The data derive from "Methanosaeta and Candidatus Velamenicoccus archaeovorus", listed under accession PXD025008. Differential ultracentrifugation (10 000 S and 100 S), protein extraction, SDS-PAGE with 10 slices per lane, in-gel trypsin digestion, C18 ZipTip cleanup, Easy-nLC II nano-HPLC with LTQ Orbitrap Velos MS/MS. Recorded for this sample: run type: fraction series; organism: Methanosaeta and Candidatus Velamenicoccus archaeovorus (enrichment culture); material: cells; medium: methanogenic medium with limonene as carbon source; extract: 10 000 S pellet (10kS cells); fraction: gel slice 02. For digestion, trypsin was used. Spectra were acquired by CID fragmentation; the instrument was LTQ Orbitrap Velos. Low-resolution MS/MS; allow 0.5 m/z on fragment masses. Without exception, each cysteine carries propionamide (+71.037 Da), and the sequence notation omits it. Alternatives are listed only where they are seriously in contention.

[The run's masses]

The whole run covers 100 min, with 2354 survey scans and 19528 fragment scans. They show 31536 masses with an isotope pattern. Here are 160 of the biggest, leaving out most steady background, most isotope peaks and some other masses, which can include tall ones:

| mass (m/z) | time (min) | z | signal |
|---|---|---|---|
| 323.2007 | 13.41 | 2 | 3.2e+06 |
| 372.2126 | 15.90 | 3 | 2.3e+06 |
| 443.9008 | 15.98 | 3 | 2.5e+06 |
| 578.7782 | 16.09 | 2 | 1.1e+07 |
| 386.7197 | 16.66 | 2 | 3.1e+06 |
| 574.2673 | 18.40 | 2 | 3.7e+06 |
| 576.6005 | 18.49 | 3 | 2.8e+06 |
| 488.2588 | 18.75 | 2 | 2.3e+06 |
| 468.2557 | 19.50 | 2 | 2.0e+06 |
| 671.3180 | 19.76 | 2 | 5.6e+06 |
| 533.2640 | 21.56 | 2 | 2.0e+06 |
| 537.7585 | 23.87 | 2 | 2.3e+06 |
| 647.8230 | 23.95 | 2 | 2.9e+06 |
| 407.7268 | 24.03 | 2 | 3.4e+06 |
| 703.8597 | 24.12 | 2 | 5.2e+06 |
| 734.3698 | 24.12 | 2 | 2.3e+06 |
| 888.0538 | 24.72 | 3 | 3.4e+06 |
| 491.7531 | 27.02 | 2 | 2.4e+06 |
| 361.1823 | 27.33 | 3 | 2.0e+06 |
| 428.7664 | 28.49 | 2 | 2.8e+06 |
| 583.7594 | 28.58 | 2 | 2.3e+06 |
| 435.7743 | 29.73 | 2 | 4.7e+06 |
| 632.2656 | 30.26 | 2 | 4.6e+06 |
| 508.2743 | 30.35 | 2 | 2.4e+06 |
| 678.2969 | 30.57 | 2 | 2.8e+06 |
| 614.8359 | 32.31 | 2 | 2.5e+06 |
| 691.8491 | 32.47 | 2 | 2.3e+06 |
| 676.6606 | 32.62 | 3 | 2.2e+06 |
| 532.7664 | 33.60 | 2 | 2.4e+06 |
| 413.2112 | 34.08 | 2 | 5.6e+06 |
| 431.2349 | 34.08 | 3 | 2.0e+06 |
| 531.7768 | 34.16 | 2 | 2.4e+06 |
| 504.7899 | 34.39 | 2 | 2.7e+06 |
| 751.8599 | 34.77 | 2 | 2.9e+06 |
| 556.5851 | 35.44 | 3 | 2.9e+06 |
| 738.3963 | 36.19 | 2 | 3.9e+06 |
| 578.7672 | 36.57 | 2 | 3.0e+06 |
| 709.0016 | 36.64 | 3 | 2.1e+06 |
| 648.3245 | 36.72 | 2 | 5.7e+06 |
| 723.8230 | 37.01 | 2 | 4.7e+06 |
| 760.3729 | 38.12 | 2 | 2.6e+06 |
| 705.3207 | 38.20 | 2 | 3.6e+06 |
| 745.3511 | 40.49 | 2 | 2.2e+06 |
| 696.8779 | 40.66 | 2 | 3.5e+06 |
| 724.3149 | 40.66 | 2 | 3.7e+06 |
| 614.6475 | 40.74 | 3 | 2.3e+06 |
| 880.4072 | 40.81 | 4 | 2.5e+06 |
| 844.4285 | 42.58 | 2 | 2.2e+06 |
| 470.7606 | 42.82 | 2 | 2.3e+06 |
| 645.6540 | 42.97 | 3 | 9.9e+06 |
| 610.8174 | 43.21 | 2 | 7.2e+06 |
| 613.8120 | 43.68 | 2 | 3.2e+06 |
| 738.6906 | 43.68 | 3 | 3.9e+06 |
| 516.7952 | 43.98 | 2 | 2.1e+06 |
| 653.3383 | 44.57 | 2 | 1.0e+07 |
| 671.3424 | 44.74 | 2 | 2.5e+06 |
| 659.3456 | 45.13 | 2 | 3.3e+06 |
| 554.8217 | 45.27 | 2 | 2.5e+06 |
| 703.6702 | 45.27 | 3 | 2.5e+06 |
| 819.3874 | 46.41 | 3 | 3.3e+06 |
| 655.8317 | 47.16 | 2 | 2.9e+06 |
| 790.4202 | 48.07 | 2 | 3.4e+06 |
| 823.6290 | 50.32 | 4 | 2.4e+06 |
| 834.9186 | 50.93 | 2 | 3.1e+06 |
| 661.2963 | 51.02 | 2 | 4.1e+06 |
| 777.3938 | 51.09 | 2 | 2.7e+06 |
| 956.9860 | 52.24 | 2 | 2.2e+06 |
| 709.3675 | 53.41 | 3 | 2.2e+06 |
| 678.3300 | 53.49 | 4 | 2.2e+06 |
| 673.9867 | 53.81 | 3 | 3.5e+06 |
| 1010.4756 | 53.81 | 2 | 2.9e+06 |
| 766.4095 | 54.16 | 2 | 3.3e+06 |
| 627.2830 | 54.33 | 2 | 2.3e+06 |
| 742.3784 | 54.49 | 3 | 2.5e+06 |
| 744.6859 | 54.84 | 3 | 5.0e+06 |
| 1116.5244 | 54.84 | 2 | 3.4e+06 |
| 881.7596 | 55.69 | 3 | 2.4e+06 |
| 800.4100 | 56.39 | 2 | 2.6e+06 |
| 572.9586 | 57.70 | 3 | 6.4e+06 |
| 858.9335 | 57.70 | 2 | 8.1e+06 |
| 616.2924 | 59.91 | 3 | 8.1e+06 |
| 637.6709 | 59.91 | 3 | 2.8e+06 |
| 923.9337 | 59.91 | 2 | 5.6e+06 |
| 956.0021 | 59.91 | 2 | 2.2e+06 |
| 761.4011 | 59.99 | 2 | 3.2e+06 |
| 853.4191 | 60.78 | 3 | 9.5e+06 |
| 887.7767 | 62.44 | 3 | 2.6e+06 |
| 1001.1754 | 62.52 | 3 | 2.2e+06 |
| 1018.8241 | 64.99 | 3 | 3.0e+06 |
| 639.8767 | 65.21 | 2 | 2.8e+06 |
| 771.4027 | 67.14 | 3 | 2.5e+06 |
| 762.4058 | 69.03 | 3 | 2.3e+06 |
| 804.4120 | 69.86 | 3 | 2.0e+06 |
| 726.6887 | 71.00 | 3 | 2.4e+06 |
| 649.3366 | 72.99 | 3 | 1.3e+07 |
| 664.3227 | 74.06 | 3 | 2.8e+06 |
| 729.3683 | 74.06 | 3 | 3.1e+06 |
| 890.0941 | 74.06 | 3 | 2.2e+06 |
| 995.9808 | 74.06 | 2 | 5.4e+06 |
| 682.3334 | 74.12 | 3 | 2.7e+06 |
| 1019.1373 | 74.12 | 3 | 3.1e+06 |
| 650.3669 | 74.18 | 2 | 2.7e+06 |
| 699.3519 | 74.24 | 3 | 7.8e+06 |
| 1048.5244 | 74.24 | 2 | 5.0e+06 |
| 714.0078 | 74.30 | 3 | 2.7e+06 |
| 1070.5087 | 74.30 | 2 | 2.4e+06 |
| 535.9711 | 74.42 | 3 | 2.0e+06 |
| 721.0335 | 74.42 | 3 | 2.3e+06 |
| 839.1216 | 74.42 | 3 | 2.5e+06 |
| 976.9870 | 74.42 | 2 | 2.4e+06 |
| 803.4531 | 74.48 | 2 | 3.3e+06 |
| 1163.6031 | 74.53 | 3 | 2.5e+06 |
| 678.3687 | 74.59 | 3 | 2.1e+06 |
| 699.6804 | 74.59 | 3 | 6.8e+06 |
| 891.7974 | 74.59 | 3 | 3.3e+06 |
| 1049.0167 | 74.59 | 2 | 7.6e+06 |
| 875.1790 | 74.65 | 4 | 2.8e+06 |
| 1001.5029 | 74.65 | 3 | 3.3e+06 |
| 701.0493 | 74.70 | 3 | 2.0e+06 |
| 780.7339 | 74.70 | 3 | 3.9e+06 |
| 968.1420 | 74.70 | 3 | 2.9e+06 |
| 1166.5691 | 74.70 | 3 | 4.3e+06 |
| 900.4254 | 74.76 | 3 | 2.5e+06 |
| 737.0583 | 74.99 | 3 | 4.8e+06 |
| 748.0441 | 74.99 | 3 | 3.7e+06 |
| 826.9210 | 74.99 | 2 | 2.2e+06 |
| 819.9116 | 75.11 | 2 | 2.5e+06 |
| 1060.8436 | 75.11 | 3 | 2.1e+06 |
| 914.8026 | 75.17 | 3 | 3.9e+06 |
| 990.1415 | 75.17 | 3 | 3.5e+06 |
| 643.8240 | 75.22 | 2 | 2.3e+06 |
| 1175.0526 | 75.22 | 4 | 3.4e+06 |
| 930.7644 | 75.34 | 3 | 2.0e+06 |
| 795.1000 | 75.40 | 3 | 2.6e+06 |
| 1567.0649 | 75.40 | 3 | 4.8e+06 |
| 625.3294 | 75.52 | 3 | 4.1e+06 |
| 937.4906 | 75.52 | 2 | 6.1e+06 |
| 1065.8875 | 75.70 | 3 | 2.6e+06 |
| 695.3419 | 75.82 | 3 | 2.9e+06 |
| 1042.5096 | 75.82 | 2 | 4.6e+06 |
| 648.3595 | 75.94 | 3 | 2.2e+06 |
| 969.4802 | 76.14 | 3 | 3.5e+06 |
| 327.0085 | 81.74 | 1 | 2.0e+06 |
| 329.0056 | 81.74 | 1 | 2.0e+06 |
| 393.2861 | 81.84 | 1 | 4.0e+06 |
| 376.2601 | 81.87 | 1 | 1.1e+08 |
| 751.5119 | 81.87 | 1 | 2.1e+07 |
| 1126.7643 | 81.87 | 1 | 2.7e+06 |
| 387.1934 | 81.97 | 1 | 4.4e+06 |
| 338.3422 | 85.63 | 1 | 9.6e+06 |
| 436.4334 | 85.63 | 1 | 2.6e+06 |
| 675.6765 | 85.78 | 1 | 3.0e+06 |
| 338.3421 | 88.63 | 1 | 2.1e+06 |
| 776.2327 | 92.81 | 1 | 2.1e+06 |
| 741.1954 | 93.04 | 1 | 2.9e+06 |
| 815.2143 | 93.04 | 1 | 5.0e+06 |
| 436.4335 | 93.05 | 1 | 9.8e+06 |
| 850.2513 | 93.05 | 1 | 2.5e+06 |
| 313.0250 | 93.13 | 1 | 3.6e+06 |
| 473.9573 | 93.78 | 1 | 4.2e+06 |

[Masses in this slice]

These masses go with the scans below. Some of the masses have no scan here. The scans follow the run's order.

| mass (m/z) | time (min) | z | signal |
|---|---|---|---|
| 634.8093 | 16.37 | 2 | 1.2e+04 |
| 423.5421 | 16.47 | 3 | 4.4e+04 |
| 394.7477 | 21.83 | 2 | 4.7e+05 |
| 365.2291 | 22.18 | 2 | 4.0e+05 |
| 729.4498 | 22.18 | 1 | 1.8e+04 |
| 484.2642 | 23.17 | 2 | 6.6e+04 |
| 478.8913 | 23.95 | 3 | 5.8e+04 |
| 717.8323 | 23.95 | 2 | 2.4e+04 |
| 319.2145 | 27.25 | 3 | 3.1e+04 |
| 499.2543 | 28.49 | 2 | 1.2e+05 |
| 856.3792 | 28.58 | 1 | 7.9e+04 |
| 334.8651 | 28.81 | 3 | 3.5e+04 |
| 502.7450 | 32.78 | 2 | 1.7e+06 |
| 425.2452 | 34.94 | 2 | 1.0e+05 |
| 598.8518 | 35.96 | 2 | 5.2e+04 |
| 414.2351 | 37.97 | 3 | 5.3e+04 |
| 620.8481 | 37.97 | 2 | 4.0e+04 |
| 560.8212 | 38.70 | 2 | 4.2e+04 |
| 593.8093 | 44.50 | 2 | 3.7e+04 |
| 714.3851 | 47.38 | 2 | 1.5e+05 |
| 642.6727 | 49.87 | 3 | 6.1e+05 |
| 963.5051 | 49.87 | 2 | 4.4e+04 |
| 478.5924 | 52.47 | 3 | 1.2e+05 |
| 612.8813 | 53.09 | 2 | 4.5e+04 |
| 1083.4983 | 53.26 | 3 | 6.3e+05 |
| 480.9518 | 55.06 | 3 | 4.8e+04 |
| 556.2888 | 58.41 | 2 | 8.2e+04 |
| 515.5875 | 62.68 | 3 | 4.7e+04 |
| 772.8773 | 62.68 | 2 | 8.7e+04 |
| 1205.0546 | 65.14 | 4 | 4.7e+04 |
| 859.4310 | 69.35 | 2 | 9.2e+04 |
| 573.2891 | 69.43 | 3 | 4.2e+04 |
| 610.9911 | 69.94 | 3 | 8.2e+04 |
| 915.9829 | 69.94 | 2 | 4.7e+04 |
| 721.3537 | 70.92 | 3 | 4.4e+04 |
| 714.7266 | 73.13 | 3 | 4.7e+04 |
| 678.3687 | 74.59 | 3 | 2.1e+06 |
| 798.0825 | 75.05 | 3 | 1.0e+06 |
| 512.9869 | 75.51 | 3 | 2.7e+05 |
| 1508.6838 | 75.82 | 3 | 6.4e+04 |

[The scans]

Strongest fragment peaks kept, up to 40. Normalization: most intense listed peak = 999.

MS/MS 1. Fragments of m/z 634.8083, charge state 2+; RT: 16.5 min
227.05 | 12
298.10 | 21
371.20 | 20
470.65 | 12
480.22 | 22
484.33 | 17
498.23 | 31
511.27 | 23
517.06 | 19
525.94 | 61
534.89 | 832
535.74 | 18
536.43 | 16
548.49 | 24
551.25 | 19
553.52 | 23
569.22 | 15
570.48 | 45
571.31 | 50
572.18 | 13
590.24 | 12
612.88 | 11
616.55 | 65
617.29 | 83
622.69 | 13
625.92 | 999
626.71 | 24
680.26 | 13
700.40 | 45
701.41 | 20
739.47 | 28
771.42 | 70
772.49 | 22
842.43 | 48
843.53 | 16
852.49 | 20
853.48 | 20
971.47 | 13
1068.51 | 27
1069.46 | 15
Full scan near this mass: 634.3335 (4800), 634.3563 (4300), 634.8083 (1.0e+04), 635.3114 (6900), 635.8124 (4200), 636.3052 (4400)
Best candidate: EAPEAAESISHK [0.99]
Peak identities:
* 298.10 = b3
* 371.20 = y3
* 480.22 = b5-H2O
* 484.33 = y4
* 498.23 = b5
* 525.94 = y10-H2O++
* 534.89 = y10++
* 551.25 = b6-H2O
* 569.22 = b6
* 570.48 = y11++
* 571.31 = y5
* 572.18 = y5 iso1
* 625.92 = precursor-H2O++
* 680.26 = b7-H2O
* 700.40 = y6
* 701.41 = y6 iso1
* 771.42 = y7
* 772.49 = y7 iso1
* 842.43 = y8
* 843.53 = y8 iso1
* 1068.51 = y10
* 1069.46 = y10 iso1

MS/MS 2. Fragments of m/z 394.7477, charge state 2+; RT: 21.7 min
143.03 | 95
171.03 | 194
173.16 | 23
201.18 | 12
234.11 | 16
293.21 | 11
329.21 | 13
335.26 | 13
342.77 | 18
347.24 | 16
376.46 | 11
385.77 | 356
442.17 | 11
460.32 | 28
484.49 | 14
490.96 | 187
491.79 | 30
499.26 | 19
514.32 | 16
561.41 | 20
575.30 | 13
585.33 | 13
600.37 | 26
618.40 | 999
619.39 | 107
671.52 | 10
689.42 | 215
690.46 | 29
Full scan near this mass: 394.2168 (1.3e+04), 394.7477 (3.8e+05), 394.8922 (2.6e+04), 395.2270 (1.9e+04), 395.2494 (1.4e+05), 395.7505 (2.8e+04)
Best candidate: VAGTLLSK [0.99]
Peak identities:
* 143.03 = a2
* 171.03 = b2
* 234.11 = y2
* 347.24 = y3
* 385.77 = precursor-H2O++
* 460.32 = y4
* 561.41 = y5
* 600.37 = y6-H2O
* 618.40 = y6
* 619.39 = y6 iso1
* 689.42 = y7
* 690.46 = y7 iso1

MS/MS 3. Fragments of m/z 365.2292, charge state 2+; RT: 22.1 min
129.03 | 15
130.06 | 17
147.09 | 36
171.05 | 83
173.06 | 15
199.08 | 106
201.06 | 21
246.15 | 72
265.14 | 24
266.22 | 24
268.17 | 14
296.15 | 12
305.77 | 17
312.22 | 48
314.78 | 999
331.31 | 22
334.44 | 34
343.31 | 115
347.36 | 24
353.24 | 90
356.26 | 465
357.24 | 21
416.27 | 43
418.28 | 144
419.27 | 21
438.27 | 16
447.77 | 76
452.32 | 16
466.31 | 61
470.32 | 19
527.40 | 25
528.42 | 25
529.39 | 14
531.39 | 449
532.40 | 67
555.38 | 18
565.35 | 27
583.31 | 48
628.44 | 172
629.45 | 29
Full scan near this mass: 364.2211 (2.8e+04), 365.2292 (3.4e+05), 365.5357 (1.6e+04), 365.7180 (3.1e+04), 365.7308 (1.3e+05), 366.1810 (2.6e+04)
Best candidate: TPLSAIK [0.99]
Peak identities:
* 147.09 = y1
* 171.05 = a2
* 199.08 = b2
* 312.22 = b3
* 314.78 = y6++
* 331.31 = y3
* 356.26 = precursor-H2O++
* 418.28 = y4
* 419.27 = y4 iso1
* 470.32 = b5
* 531.39 = y5
* 532.40 = y5 iso1
* 565.35 = b6-H2O
* 583.31 = b6
* 628.44 = y6
* 629.45 = y6 iso1

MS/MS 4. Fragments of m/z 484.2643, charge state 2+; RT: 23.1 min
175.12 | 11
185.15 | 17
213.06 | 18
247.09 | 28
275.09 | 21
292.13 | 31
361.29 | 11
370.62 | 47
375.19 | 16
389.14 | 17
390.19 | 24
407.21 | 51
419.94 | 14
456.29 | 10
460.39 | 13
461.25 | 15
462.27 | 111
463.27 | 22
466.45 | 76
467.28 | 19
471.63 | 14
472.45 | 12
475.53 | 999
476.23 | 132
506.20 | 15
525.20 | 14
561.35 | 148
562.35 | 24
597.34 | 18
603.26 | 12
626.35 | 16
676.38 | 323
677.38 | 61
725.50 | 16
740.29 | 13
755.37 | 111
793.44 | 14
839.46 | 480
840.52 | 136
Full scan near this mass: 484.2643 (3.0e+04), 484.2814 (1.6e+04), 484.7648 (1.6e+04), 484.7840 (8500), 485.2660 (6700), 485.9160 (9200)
Best candidate: KYDVSSLR [0.99]
Peak identities:
* 275.09 = b2-NH3
* 292.13 = b2
* 390.19 = b3-NH3
* 407.21 = b3
* 462.27 = y4
* 463.27 = y4 iso1
* 475.53 = precursor-H2O++
* 476.23 = precursor-NH3++
* 561.35 = y5
* 562.35 = y5 iso1
* 676.38 = y6
* 677.38 = y6 iso1
* 793.44 = b7
* 839.46 = y7
* 840.52 = y7 iso1

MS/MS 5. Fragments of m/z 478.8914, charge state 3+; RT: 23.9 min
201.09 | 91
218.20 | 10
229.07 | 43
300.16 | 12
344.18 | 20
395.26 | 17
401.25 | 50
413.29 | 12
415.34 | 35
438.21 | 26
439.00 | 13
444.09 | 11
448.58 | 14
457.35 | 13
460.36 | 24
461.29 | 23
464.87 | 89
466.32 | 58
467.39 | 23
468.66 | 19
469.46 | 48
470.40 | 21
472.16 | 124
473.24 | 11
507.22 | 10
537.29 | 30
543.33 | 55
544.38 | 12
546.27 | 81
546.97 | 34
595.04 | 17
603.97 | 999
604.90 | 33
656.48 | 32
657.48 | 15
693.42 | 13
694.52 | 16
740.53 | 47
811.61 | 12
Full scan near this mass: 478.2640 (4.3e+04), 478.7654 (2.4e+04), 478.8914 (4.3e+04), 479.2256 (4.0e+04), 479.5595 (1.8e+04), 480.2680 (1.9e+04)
Best candidate: DIDYVNAHGSSTR [0.90]
Peak identities:
* 201.09 = a2
* 229.07 = b2
* 415.34 = y8++
* 464.87 = b8++ or y9++
* 546.27 = y10++
* 603.97 = y11++

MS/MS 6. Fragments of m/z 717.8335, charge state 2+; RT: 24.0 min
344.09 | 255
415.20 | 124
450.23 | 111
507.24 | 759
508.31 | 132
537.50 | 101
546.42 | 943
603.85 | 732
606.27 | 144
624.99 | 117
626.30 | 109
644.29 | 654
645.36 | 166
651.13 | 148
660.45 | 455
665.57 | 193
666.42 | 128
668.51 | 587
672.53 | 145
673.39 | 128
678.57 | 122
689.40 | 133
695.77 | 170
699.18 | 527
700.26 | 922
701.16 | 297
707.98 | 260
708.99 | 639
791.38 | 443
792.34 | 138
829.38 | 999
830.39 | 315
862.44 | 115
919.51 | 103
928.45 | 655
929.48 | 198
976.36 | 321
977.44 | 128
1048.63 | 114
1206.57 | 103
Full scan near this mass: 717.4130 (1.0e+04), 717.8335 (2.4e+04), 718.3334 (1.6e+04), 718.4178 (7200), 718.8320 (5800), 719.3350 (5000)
Same neutral mass as scan 5, at another charge and at about the same time. The peaks in common include scan 5's y8++, y10++ and y11++.
Best candidate: DIDYVNAHGSSTR [0.99]
Peak identities:
* 344.09 = b3
* 415.20 = y8++
* 450.23 = y4
* 507.24 = y5 or b4
* 546.42 = y10++
* 603.85 = y11++
* 606.27 = b5
* 626.30 = y6-H2O
* 644.29 = y6
* 645.36 = y6 iso1
* 660.45 = y12++
* 708.99 = precursor-H2O++
* 791.38 = b7
* 792.34 = b7 iso1
* 829.38 = y8
* 830.39 = y8 iso1
* 928.45 = y9
* 929.48 = y9 iso1
* 1206.57 = y11

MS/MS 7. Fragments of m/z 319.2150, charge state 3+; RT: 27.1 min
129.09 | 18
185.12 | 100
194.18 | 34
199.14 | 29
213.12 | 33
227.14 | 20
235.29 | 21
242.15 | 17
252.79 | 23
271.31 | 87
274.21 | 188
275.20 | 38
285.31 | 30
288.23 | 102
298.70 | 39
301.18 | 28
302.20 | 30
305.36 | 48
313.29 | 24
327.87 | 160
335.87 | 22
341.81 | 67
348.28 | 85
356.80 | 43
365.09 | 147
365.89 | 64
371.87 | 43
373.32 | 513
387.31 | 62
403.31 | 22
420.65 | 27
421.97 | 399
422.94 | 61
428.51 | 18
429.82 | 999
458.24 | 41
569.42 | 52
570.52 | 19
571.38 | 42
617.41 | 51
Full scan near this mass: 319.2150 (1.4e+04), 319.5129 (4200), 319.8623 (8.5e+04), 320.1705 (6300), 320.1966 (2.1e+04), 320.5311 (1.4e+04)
Best candidate: ILKDVIVR [0.99]
Peak identities:
* 199.14 = a2
* 274.21 = y2
* 285.31 = b5++
* 301.18 = y5++
* 341.81 = b6++
* 365.09 = y6++
* 387.31 = y3
* 421.97 = y7++
* 569.42 = b5
* 570.52 = b5 iso1

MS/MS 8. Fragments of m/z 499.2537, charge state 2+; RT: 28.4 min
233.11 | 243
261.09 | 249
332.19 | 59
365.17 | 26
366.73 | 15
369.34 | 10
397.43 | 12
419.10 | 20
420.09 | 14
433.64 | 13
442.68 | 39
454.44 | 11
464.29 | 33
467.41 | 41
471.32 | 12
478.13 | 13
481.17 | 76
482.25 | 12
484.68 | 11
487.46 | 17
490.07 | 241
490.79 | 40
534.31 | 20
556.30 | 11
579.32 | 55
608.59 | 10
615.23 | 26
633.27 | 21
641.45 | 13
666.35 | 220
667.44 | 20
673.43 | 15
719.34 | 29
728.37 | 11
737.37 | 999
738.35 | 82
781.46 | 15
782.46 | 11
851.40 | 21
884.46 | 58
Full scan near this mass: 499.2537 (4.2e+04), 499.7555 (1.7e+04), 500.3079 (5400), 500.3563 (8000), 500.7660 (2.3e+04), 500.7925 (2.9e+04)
Best candidate: LFASDVAM(+15.99)K [0.99]
Peak identities:
* 233.11 = a2 or y4++
* 261.09 = b2
* 332.19 = b3
* 365.17 = y3
* 419.10 = b4
* 442.68 = y8++
* 464.29 = y4
* 490.07 = precursor-H2O++
* 534.31 = b5
* 579.32 = y5
* 615.23 = b6-H2O
* 633.27 = b6
* 666.35 = y6
* 667.44 = y6 iso1
* 719.34 = y7-H2O
* 737.37 = y7
* 738.35 = y7 iso1
* 851.40 = b8
* 884.46 = y8

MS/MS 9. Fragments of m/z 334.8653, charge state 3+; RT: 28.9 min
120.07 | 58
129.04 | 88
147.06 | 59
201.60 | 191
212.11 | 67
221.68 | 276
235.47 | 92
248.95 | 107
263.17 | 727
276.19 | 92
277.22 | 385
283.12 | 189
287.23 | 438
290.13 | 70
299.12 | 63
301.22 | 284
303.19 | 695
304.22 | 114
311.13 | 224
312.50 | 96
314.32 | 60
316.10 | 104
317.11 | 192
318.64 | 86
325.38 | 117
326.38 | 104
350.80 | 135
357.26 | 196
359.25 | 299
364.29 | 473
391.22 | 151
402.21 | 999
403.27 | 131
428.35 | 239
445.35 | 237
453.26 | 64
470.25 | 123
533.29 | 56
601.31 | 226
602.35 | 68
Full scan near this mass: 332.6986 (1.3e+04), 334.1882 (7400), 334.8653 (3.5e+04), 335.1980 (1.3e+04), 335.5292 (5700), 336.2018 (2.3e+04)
Best candidate: FKPPMVGVK [0.99]
Peak identities:
* 129.04 = y1-H2O
* 147.06 = y1
* 201.60 = y4++
* 276.19 = b2
* 301.22 = b5++
* 303.19 = y3
* 316.10 = y6++
* 350.80 = b6++
* 364.29 = y7++
* 402.21 = y4
* 403.27 = y4 iso1
* 428.35 = y8++
* 453.26 = b4-NH3
* 470.25 = b4
* 533.29 = y5
* 601.31 = b5
* 602.35 = b5 iso1

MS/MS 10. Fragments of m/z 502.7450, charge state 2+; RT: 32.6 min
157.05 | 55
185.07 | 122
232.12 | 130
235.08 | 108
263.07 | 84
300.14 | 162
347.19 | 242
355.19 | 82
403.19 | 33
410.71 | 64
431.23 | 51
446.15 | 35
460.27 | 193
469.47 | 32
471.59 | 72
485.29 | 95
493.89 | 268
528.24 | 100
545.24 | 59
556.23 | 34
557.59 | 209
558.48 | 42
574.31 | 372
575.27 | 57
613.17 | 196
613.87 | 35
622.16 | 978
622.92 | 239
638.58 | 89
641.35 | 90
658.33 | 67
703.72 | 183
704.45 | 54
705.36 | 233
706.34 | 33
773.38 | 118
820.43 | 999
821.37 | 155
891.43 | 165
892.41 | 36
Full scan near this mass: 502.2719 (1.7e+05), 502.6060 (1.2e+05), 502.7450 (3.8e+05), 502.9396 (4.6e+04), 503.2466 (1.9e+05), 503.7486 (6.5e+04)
Best candidate: IADACIDGR [0.99]
Peak identities:
* 185.07 = b2
* 232.12 = y2
* 300.14 = b3
* 347.19 = y3
* 410.71 = y7++
* 446.15 = y8++
* 460.27 = y4
* 493.89 = precursor-H2O++
* 545.24 = b5
* 658.33 = b6
* 705.36 = y6
* 706.34 = y6 iso1
* 773.38 = b7
* 820.43 = y7
* 821.37 = y7 iso1
* 891.43 = y8
* 892.41 = y8 iso1

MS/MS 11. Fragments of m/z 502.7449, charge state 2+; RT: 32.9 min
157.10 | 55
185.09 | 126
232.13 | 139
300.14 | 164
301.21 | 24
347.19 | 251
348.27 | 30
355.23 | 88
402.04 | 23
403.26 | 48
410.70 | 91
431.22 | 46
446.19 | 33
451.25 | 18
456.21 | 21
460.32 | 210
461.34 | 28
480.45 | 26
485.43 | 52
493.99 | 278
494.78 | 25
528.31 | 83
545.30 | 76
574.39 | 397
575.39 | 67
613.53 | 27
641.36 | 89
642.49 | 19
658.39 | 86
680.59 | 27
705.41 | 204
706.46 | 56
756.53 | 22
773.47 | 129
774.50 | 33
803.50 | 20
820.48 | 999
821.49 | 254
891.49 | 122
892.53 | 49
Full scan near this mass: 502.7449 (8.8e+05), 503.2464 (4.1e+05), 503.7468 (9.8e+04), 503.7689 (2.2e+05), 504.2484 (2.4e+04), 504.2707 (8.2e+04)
Same precursor as scan 10 and at about the same time. Recurring here: that scan's y2, y3, y4, y6, y7, y7++, y8 and y8++.
Best candidate: IADACIDGR [0.99]
Peak identities:
* 185.09 = b2
* 232.13 = y2
* 300.14 = b3
* 347.19 = y3
* 410.70 = y7++
* 446.19 = y8++
* 460.32 = y4
* 461.34 = y4 iso1
* 493.99 = precursor-H2O++
* 528.31 = b5-NH3
* 545.30 = b5
* 641.36 = b6-NH3
* 642.49 = b6-NH3 iso1
* 658.39 = b6
* 705.41 = y6
* 706.46 = y6 iso1
* 773.47 = b7
* 774.50 = b7 iso1
* 820.48 = y7
* 821.49 = y7 iso1
* 891.49 = y8
* 892.53 = y8 iso1

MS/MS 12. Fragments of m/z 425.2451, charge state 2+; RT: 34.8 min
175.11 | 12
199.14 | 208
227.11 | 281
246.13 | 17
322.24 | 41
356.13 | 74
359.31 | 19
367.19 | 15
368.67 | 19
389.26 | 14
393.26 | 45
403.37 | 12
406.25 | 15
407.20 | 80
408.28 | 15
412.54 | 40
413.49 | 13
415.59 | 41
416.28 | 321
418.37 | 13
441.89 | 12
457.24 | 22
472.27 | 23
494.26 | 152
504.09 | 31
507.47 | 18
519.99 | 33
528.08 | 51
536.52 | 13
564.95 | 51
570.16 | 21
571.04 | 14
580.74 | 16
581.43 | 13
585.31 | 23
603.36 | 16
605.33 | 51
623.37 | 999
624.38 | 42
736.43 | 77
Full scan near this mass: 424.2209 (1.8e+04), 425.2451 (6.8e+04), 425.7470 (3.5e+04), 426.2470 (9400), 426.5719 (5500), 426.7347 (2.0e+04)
Best candidate: ILETAFR [0.99]
Peak identities:
* 199.14 = a2
* 227.11 = b2
* 322.24 = y2
* 356.13 = b3
* 393.26 = y3
* 416.28 = precursor-H2O++
* 457.24 = b4
* 494.26 = y4
* 605.33 = y5-H2O
* 623.37 = y5
* 624.38 = y5 iso1
* 736.43 = y6

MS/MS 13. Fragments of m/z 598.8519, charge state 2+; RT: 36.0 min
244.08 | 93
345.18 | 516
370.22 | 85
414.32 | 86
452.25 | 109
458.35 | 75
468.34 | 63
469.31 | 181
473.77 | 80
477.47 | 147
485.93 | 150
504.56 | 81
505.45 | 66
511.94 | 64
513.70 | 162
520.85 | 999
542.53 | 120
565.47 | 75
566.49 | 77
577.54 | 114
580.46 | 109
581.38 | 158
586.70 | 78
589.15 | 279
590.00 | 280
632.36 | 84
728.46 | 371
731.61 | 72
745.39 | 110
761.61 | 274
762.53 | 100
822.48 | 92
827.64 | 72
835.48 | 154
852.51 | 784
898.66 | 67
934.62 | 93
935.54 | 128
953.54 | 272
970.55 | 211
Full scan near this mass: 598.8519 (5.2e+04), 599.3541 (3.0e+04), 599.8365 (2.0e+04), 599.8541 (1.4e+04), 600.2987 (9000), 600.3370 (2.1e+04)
Best candidate: GIQAVGNVITPK [0.99]
Peak identities:
* 244.08 = y2
* 345.18 = y3
* 370.22 = b4
* 414.32 = y8++
* 452.25 = b5-NH3
* 458.35 = y4
* 469.31 = b5
* 590.00 = precursor-H2O++
* 728.46 = y7
* 827.64 = y8
* 835.48 = b9-NH3
* 852.51 = b9
* 898.66 = y9
* 935.54 = b10-H2O
* 953.54 = b10

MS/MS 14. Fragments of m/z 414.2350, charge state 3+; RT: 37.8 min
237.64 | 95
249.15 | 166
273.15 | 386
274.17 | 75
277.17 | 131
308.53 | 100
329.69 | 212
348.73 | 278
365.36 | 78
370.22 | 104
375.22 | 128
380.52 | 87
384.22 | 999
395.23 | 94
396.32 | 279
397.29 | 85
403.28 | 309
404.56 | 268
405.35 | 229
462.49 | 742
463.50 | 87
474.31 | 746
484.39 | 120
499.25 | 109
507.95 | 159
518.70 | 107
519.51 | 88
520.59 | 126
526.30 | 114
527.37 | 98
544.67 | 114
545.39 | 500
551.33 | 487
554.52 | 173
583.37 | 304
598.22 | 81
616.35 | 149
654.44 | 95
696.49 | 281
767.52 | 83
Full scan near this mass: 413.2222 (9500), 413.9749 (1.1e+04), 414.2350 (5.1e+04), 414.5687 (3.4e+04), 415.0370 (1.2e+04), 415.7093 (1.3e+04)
Best candidate: DKLPELAAEVR [0.99]
Peak identities:
* 237.64 = y4++
* 273.15 = y5++
* 329.69 = y6++
* 348.73 = b6++
* 384.22 = b7++
* 403.28 = y3
* 474.31 = y4
* 484.39 = b9++
* 499.25 = y9++
* 545.39 = y5
* 583.37 = b5
* 696.49 = b6
* 767.52 = b7

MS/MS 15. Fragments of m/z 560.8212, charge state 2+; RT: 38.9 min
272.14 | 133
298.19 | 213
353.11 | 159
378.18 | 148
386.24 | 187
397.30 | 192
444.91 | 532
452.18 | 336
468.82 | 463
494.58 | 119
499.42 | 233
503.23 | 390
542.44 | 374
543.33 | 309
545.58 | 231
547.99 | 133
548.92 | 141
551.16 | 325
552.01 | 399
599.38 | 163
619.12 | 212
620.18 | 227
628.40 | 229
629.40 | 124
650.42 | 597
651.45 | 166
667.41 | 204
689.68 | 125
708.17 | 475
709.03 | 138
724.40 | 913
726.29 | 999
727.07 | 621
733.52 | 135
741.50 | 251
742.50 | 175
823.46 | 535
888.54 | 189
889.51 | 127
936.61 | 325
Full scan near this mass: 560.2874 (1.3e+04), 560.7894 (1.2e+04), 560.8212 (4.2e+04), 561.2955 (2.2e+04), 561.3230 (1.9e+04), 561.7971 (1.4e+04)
Best candidate: AIIVGSQTFGK [0.99]
Peak identities:
* 298.19 = b3
* 397.30 = b4
* 452.18 = y4
* 468.82 = y9++
* 552.01 = precursor-H2O++
* 667.41 = y6
* 724.40 = y7
* 823.46 = y8
* 936.61 = y9

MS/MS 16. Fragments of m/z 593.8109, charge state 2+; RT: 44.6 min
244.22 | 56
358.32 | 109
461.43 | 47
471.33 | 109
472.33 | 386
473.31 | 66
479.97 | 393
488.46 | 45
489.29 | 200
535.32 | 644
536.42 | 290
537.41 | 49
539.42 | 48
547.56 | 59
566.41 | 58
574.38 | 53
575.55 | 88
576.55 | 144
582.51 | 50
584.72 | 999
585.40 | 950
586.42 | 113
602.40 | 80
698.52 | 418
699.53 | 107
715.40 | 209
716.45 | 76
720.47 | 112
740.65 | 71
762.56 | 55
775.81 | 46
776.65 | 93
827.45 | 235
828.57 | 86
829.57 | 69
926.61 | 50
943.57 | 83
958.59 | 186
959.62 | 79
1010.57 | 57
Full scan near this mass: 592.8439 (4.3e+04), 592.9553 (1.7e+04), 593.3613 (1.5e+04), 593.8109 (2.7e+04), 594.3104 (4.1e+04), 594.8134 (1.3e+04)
Best candidate: LDMELINNPK [0.99]
Peak identities:
* 244.22 = y2
* 358.32 = y3
* 461.43 = a4
* 471.33 = b4-H2O
* 472.33 = y4
* 473.31 = y4 iso1
* 479.97 = y8++
* 489.29 = b4
* 574.38 = a5
* 584.72 = precursor-H2O++
* 585.40 = y5
* 586.42 = y5 iso1
* 602.40 = b5
* 698.52 = y6
* 699.53 = y6 iso1
* 715.40 = b6
* 716.45 = b6 iso1
* 827.45 = y7
* 828.57 = y7 iso1
* 926.61 = b8-NH3
* 943.57 = b8
* 958.59 = y8
* 959.62 = y8 iso1

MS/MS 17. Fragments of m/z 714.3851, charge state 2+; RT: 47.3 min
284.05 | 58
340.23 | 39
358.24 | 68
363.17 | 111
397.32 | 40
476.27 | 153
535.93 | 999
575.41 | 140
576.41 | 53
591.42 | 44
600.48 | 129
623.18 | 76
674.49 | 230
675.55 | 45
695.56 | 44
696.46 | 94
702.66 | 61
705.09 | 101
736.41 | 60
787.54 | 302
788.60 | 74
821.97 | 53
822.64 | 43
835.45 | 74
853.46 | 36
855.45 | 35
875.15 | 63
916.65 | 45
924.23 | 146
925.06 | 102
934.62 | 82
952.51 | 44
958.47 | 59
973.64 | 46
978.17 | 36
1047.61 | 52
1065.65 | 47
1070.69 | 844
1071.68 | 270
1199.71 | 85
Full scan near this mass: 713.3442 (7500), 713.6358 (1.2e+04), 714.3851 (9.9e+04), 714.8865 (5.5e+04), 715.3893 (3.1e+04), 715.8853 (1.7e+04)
Best candidate: EVEPGEIVVITDK [0.99]
Peak identities:
* 340.23 = b3-H2O
* 358.24 = b3
* 363.17 = y3
* 476.27 = y4
* 535.93 = y10++
* 575.41 = y5
* 576.41 = y5 iso1
* 591.42 = y11-H2O++
* 600.48 = y11++
* 674.49 = y6
* 675.55 = y6 iso1
* 736.41 = b7-H2O
* 787.54 = y7
* 788.60 = y7 iso1
* 835.45 = b8-H2O
* 853.46 = b8
* 916.65 = y8
* 934.62 = b9-H2O
* 952.51 = b9
* 973.64 = y9
* 1047.61 = b10-H2O
* 1065.65 = b10
* 1070.69 = y10
* 1071.68 = y10 iso1
* 1199.71 = y11

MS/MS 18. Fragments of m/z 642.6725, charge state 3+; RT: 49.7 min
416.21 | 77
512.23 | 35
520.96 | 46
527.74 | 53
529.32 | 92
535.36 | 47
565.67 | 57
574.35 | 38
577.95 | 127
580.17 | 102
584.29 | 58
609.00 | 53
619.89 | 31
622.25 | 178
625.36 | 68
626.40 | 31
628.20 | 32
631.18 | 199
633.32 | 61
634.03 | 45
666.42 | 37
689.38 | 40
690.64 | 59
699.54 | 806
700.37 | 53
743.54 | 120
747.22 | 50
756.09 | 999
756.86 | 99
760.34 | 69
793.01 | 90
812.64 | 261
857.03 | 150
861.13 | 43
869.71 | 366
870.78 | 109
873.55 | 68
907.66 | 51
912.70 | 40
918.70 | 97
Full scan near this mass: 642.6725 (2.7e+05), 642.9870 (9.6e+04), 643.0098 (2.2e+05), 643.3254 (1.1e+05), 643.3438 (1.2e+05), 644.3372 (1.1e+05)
Best candidate: TSNLLNENSSSLHGLLAR [0.99]
Peak identities:
* 416.21 = b4
* 520.96 = y10++
* 529.32 = y5 or b5
* 577.95 = y11++
* 580.17 = y16+++
* 625.36 = b6-H2O
* 631.18 = b12++
* 666.42 = y6
* 699.54 = y13++ or b13++
* 756.09 = y14++
* 812.64 = y15++
* 869.71 = y16++

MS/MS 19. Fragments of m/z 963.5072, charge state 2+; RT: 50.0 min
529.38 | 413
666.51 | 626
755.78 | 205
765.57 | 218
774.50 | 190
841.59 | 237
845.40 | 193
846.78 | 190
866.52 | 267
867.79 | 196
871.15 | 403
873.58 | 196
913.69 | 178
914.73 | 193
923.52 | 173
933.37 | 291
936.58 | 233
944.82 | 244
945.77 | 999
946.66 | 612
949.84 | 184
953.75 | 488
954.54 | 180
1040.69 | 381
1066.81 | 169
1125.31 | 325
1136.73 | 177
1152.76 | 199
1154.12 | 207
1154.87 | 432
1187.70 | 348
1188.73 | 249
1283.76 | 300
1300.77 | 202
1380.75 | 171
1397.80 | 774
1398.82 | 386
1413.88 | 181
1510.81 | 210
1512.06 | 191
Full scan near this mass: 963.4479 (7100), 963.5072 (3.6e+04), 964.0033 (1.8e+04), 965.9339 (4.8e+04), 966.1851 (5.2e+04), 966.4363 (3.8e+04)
Best candidate: TSNLLNENSSSLHGLLAR [0.99]
Peak identities:
* 529.38 = y5 or b5
* 666.51 = y6
* 866.52 = y8
* 936.58 = y9-NH3
* 953.75 = y9
* 1040.69 = y10
* 1136.73 = y11-H2O
* 1154.87 = y11
* 1283.76 = y12
* 1380.75 = b13-NH3 or y13-NH3
* 1397.80 = y13
* 1398.82 = y13 iso1
* 1510.81 = y14

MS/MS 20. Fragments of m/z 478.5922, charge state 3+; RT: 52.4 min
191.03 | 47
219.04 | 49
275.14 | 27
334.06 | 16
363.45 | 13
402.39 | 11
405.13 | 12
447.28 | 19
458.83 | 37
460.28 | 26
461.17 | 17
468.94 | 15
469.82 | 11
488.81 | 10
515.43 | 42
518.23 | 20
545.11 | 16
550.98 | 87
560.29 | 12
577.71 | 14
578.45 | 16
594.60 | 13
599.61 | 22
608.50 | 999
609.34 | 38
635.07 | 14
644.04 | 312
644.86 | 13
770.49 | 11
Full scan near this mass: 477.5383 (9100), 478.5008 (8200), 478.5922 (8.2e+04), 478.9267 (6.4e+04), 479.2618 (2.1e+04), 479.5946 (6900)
Best candidate: FADAILNEIGDKK [0.99]
Peak identities:
* 191.03 = a2
* 219.04 = b2
* 275.14 = y2
* 458.83 = y8++
* 515.43 = y9++
* 518.23 = b5
* 550.98 = y10++
* 608.50 = y11++
* 644.04 = y12++

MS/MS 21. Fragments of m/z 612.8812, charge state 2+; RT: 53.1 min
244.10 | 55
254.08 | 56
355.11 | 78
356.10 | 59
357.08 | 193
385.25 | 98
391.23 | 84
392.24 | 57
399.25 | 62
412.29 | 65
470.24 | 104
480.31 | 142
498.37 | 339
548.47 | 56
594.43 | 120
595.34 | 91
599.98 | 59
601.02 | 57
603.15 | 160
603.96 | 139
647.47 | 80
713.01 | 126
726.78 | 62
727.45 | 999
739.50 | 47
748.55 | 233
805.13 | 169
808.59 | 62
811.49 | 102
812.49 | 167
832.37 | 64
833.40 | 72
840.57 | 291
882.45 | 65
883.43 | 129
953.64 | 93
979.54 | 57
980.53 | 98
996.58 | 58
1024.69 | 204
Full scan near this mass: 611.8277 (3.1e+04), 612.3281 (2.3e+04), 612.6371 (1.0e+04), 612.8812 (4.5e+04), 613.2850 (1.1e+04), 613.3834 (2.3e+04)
Best candidate: VTALLPAIVAEK [0.90]
Peak identities:
* 244.10 = a3
* 254.08 = b3-H2O
* 385.25 = b4
* 480.31 = b5-H2O
* 498.37 = b5
* 727.45 = y7
* 840.57 = y8
* 953.64 = y9
* 1024.69 = y10

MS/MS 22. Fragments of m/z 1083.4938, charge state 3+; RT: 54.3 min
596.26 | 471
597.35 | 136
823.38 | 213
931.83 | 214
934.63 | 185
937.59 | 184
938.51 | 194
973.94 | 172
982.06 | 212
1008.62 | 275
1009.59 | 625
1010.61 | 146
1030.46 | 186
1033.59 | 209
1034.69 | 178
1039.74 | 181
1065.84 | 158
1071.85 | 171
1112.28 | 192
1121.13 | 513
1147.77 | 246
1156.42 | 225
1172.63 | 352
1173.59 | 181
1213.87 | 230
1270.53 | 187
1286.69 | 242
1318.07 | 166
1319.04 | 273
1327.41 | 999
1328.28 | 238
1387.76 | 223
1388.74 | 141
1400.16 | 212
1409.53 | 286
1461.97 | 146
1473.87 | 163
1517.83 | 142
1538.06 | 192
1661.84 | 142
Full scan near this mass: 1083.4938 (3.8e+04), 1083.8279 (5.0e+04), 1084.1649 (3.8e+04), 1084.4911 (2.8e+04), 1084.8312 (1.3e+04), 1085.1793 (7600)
Best candidate: no reliable match

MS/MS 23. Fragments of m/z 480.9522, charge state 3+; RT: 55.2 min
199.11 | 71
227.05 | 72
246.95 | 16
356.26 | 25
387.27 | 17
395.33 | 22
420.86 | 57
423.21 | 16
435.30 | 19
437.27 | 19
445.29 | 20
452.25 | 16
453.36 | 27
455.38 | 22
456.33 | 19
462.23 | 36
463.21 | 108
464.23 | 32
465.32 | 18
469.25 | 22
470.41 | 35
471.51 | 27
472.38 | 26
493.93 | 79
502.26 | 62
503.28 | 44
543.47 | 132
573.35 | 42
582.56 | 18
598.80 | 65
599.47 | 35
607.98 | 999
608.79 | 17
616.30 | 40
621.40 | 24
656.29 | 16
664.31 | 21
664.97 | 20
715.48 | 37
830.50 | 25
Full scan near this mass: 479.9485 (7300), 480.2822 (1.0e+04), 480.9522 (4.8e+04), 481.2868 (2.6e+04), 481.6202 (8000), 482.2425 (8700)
Best candidate: LIEVGKDIADVIR [0.99]
Peak identities:
* 199.11 = a2
* 227.05 = b2
* 356.26 = b3
* 455.38 = b4
* 470.41 = b9++
* 493.93 = y9++
* 502.26 = y4
* 543.47 = y10++
* 573.35 = y5
* 607.98 = y11++
* 664.31 = y12++

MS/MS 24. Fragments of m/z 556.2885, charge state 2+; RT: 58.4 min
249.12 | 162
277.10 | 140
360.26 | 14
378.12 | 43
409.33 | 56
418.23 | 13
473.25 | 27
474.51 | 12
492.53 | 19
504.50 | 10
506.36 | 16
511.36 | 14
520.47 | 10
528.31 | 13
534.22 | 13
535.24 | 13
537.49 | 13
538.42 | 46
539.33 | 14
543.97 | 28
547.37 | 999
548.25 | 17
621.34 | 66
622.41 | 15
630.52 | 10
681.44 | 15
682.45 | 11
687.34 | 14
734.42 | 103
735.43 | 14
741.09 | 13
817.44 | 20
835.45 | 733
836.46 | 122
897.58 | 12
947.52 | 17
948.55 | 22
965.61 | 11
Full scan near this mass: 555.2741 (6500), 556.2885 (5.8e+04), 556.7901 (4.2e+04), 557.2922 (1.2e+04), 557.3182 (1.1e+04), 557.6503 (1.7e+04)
Best candidate: YLTIDDMIK [0.99]
Peak identities:
* 249.12 = a2
* 277.10 = b2
* 378.12 = b3
* 409.33 = y7-H2O++
* 473.25 = b4-H2O
* 547.37 = precursor-H2O++
* 621.34 = y5
* 622.41 = y5 iso1
* 734.42 = y6
* 735.43 = y6 iso1
* 817.44 = y7-H2O
* 835.45 = y7
* 836.46 = y7 iso1
* 948.55 = y8

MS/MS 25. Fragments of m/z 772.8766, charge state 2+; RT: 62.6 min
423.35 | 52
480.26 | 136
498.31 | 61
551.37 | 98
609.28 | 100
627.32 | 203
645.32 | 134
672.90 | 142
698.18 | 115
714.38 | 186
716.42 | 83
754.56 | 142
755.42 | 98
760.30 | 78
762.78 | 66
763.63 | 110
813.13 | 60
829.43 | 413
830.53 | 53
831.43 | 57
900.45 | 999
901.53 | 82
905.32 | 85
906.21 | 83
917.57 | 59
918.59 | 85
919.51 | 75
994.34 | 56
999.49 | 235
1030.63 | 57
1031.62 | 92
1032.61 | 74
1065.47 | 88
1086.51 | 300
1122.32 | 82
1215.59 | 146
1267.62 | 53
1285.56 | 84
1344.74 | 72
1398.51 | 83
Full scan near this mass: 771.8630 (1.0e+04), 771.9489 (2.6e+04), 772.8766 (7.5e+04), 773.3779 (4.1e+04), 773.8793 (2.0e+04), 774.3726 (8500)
Best candidate: SLEESVADYAGYLK [0.99]
Peak identities:
* 423.35 = y3
* 480.26 = y4
* 551.37 = y5
* 627.32 = b6-H2O
* 645.32 = b6
* 672.90 = y12++
* 714.38 = y6
* 716.42 = b7
* 829.43 = y7
* 830.53 = y7 iso1
* 831.43 = b8
* 900.45 = y8
* 901.53 = y8 iso1
* 994.34 = b9
* 999.49 = y9
* 1065.47 = b10
* 1086.51 = y10
* 1215.59 = y11
* 1267.62 = b12-H2O
* 1285.56 = b12
* 1344.74 = y12
* 1398.51 = b13

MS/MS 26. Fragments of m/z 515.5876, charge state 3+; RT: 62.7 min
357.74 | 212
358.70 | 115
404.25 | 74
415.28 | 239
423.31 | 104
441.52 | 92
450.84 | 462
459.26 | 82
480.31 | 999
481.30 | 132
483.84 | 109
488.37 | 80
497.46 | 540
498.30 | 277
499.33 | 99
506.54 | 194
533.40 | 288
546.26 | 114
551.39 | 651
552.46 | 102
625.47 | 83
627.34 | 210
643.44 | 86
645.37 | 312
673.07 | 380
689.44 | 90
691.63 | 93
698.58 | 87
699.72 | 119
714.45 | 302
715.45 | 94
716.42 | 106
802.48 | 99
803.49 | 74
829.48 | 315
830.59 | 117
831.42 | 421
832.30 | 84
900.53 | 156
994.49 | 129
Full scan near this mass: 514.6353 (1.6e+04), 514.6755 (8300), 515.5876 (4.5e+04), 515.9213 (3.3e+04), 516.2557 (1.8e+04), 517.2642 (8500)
The same neutral mass as scan 25, at another charge and at about the same time. Recurring here: that scan's b9, y3, y4, y5, y6, y7, y8 and y12++.
Best candidate: SLEESVADYAGYLK [0.99]
Peak identities:
* 357.74 = y6++
* 415.28 = y7++
* 423.31 = y3
* 450.84 = y8++
* 459.26 = b4
* 480.31 = y4
* 481.30 = y4 iso1
* 533.40 = b10++ or y5-H2O
* 546.26 = b5
* 551.39 = y5
* 552.46 = y5 iso1
* 627.34 = b6-H2O
* 643.44 = b12++
* 645.37 = b6
* 673.07 = y12++
* 714.45 = y6
* 715.45 = y6 iso1
* 716.42 = b7
* 829.48 = y7
* 830.59 = y7 iso1
* 831.42 = b8
* 832.30 = b8 iso1
* 900.53 = y8
* 994.49 = b9

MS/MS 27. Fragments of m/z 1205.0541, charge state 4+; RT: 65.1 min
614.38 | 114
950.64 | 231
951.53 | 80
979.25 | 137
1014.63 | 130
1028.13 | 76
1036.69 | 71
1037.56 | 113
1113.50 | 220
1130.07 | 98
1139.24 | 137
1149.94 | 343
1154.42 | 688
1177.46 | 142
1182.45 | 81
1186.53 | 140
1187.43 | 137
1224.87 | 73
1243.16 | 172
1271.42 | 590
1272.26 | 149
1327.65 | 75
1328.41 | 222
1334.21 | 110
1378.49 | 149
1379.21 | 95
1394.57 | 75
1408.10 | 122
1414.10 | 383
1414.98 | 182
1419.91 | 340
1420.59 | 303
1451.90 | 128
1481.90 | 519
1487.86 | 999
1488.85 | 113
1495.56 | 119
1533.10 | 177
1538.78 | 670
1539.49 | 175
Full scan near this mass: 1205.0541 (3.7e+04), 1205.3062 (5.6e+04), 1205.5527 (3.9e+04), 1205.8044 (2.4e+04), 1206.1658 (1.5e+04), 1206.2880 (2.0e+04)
Best candidate: no peptide assigned

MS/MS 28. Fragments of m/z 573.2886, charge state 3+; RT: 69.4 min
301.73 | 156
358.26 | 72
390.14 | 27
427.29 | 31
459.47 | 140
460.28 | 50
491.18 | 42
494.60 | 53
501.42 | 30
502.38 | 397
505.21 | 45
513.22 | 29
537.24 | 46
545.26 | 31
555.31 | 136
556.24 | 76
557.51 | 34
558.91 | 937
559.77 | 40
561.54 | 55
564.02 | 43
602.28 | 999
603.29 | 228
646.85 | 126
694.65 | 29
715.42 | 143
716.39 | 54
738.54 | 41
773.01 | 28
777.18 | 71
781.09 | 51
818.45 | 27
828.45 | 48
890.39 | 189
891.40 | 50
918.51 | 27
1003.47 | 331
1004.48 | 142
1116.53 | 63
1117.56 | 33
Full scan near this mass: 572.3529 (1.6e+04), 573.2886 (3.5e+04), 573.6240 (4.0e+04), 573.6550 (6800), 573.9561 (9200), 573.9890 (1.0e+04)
Best candidate: WGGEEFAIILPDTNR [0.99]
Peak identities:
* 301.73 = y5++
* 358.26 = y6++
* 390.14 = y3
* 502.38 = b9++
* 505.21 = y4
* 558.91 = b10++
* 602.28 = y5
* 603.29 = y5 iso1
* 715.42 = y6 or b13++
* 777.18 = b7
* 828.45 = y7
* 890.39 = b8
* 891.40 = b8 iso1
* 1003.47 = b9
* 1004.48 = b9 iso1
* 1116.53 = b10
* 1117.56 = b10 iso1

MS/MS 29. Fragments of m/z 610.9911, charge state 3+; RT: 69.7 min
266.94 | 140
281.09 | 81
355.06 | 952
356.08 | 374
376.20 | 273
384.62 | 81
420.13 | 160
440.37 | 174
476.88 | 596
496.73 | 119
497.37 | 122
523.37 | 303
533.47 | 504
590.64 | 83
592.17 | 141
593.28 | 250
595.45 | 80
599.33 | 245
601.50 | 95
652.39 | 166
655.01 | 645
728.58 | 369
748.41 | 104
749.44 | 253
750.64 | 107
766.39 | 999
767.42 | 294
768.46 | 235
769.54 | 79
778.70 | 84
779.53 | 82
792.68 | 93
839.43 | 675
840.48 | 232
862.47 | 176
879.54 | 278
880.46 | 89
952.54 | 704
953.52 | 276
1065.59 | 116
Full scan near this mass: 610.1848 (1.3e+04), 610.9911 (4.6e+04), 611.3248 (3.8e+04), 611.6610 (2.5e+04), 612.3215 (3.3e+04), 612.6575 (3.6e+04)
Best candidate: SPQAIEAAALLNEFTQK [0.99]
Peak identities:
* 376.20 = y3
* 384.62 = b8++
* 420.13 = b9++
* 440.37 = y7++
* 476.88 = b10++
* 496.73 = y8++
* 523.37 = y4
* 533.47 = b11++
* 590.64 = b12++
* 652.39 = y5
* 655.01 = b13++
* 728.58 = b14++
* 748.41 = y6-H2O
* 749.44 = y6-NH3
* 750.64 = y6-NH3 iso1
* 766.39 = y6
* 767.42 = y6 iso1
* 839.43 = b9
* 840.48 = b9 iso1
* 862.47 = y7-NH3
* 879.54 = y7
* 880.46 = y7 iso1
* 952.54 = b10
* 953.52 = b10 iso1
* 1065.59 = b11

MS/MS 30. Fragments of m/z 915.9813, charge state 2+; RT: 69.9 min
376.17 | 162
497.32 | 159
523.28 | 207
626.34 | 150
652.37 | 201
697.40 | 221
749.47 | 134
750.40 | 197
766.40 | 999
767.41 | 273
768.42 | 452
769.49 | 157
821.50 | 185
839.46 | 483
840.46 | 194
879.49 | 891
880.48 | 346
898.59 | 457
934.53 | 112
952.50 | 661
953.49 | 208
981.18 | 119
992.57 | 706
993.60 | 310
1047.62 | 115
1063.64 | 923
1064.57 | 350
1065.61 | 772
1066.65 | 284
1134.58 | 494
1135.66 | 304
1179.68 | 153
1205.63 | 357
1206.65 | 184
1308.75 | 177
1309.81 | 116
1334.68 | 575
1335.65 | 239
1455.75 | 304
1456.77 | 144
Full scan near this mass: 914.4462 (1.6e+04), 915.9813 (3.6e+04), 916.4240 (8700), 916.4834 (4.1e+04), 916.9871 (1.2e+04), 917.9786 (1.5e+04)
The same neutral mass as scan 29, in a different charge state and at about the same time. The peaks in common include that scan's b9, b10, b11, y3, y4, y5, y6 and y7.
Best candidate: SPQAIEAAALLNEFTQK [0.99]
Peak identities:
* 376.17 = y3
* 497.32 = b5
* 523.28 = y4
* 626.34 = b6
* 652.37 = y5
* 697.40 = b7
* 750.40 = b8-H2O
* 766.40 = y6
* 767.41 = y6 iso1
* 768.42 = b8
* 769.49 = b8 iso1
* 821.50 = b9-H2O
* 839.46 = b9
* 840.46 = b9 iso1
* 879.49 = y7
* 880.48 = y7 iso1
* 934.53 = b10-H2O
* 952.50 = b10
* 953.49 = b10 iso1
* 992.57 = y8
* 993.60 = y8 iso1
* 1047.62 = b11-H2O
* 1063.64 = y9
* 1064.57 = y9 iso1
* 1065.61 = b11
* 1066.65 = b11 iso1
* 1134.58 = y10
* 1135.66 = y10 iso1
* 1179.68 = b12
* 1205.63 = y11
* 1206.65 = y11 iso1
* 1308.75 = b13
* 1309.81 = b13 iso1
* 1334.68 = y12
* 1335.65 = y12 iso1
* 1455.75 = b14
* 1456.77 = b14 iso1

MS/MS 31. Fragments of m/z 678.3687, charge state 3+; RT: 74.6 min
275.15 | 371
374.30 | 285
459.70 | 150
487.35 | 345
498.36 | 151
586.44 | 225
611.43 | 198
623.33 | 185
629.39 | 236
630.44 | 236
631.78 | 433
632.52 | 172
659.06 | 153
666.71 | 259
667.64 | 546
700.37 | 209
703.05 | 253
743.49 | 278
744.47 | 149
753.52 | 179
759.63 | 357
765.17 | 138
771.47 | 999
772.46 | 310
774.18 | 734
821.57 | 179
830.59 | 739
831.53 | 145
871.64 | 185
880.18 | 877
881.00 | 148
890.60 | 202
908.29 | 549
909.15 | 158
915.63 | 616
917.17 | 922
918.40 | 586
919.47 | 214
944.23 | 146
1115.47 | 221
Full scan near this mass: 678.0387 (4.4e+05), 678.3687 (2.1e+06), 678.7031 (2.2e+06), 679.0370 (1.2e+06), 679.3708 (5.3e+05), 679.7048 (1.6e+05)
Best candidate: TVTDVLAATNEFGQVLVAGK [0.99]
Peak identities:
* 275.15 = y3
* 374.30 = y4
* 459.70 = y9++
* 487.35 = y5
* 498.36 = b5-H2O
* 586.44 = y6
* 611.43 = b6-H2O
* 629.39 = b6
* 631.78 = b12++ or y12++
* 667.64 = y13++
* 700.37 = b7
* 703.05 = y14++
* 753.52 = y8-H2O or b8-H2O
* 759.63 = y15++
* 765.17 = b15-H2O++
* 771.47 = y8 or b8
* 774.18 = b15++
* 821.57 = b16-H2O++
* 830.59 = b16++
* 880.18 = b17++
* 915.63 = b18++
* 917.17 = y18++
* 944.23 = b19++
* 1115.47 = b11

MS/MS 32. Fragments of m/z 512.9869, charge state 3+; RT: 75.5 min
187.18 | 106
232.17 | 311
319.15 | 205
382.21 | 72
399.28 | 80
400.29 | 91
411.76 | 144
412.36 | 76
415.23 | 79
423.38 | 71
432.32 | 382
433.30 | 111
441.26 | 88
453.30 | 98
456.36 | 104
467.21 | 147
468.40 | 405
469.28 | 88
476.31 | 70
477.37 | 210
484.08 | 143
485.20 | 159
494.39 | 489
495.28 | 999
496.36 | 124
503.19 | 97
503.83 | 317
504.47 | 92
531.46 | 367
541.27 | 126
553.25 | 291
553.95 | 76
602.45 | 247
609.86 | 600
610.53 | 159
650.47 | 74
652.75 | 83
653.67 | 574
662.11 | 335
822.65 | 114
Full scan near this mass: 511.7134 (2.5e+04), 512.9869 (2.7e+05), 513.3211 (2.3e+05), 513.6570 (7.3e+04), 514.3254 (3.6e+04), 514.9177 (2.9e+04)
Best candidate: TLAAVPGVLLAVISGR [0.99]
Peak identities:
* 187.18 = a2
* 232.17 = y2
* 319.15 = y3
* 411.76 = b9++
* 432.32 = y4
* 433.30 = y4 iso1
* 456.36 = b5
* 468.40 = b10++
* 484.08 = y10-H2O++
* 503.83 = b11++
* 531.46 = y5
* 541.27 = y11++
* 553.25 = b6 or b12++
* 602.45 = y6
* 609.86 = b13++
* 653.67 = b14++
* 662.11 = y14++
* 822.65 = b9

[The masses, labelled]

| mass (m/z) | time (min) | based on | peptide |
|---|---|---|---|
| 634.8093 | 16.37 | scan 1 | EAPEAAESISHK |
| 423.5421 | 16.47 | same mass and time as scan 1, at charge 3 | EAPEAAESISHK |
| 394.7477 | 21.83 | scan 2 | VAGTLLSK |
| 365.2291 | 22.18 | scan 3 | TPLSAIK |
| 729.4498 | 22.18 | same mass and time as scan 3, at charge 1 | TPLSAIK |
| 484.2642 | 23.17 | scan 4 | KYDVSSLR |
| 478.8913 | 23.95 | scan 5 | DIDYVNAHGSSTR |
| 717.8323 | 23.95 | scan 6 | DIDYVNAHGSSTR |
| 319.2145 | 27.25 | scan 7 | ILKDVIVR |
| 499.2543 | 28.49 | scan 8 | LFASDVAM(+15.99)K |
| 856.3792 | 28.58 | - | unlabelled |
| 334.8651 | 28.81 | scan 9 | FKPPMVGVK |
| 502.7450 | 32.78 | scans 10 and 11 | IADACIDGR |
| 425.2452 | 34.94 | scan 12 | ILETAFR |
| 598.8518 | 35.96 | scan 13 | GIQAVGNVITPK |
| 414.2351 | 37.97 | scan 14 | DKLPELAAEVR |
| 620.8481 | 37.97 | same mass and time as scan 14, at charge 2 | DKLPELAAEVR |
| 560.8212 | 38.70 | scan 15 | AIIVGSQTFGK |
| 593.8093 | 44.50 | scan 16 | LDMELINNPK |
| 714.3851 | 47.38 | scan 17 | EVEPGEIVVITDK |
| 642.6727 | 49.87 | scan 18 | TSNLLNENSSSLHGLLAR |
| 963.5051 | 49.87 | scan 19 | TSNLLNENSSSLHGLLAR |
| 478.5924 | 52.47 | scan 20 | FADAILNEIGDKK |
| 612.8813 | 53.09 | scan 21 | VTALLPAIVAEK |
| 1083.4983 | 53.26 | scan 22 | unlabelled |
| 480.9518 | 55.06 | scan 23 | LIEVGKDIADVIR |
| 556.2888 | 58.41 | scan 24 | YLTIDDMIK |
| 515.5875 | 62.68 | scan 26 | SLEESVADYAGYLK |
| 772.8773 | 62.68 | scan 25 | SLEESVADYAGYLK |
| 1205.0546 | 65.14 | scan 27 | unlabelled |
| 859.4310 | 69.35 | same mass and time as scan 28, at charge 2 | WGGEEFAIILPDTNR |
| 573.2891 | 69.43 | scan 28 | WGGEEFAIILPDTNR |
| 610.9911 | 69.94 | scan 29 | SPQAIEAAALLNEFTQK |
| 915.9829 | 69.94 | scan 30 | SPQAIEAAALLNEFTQK |
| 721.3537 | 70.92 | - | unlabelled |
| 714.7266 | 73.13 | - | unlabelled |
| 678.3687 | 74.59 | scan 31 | TVTDVLAATNEFGQVLVAGK |
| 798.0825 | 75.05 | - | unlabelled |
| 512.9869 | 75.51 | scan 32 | TLAAVPGVLLAVISGR |
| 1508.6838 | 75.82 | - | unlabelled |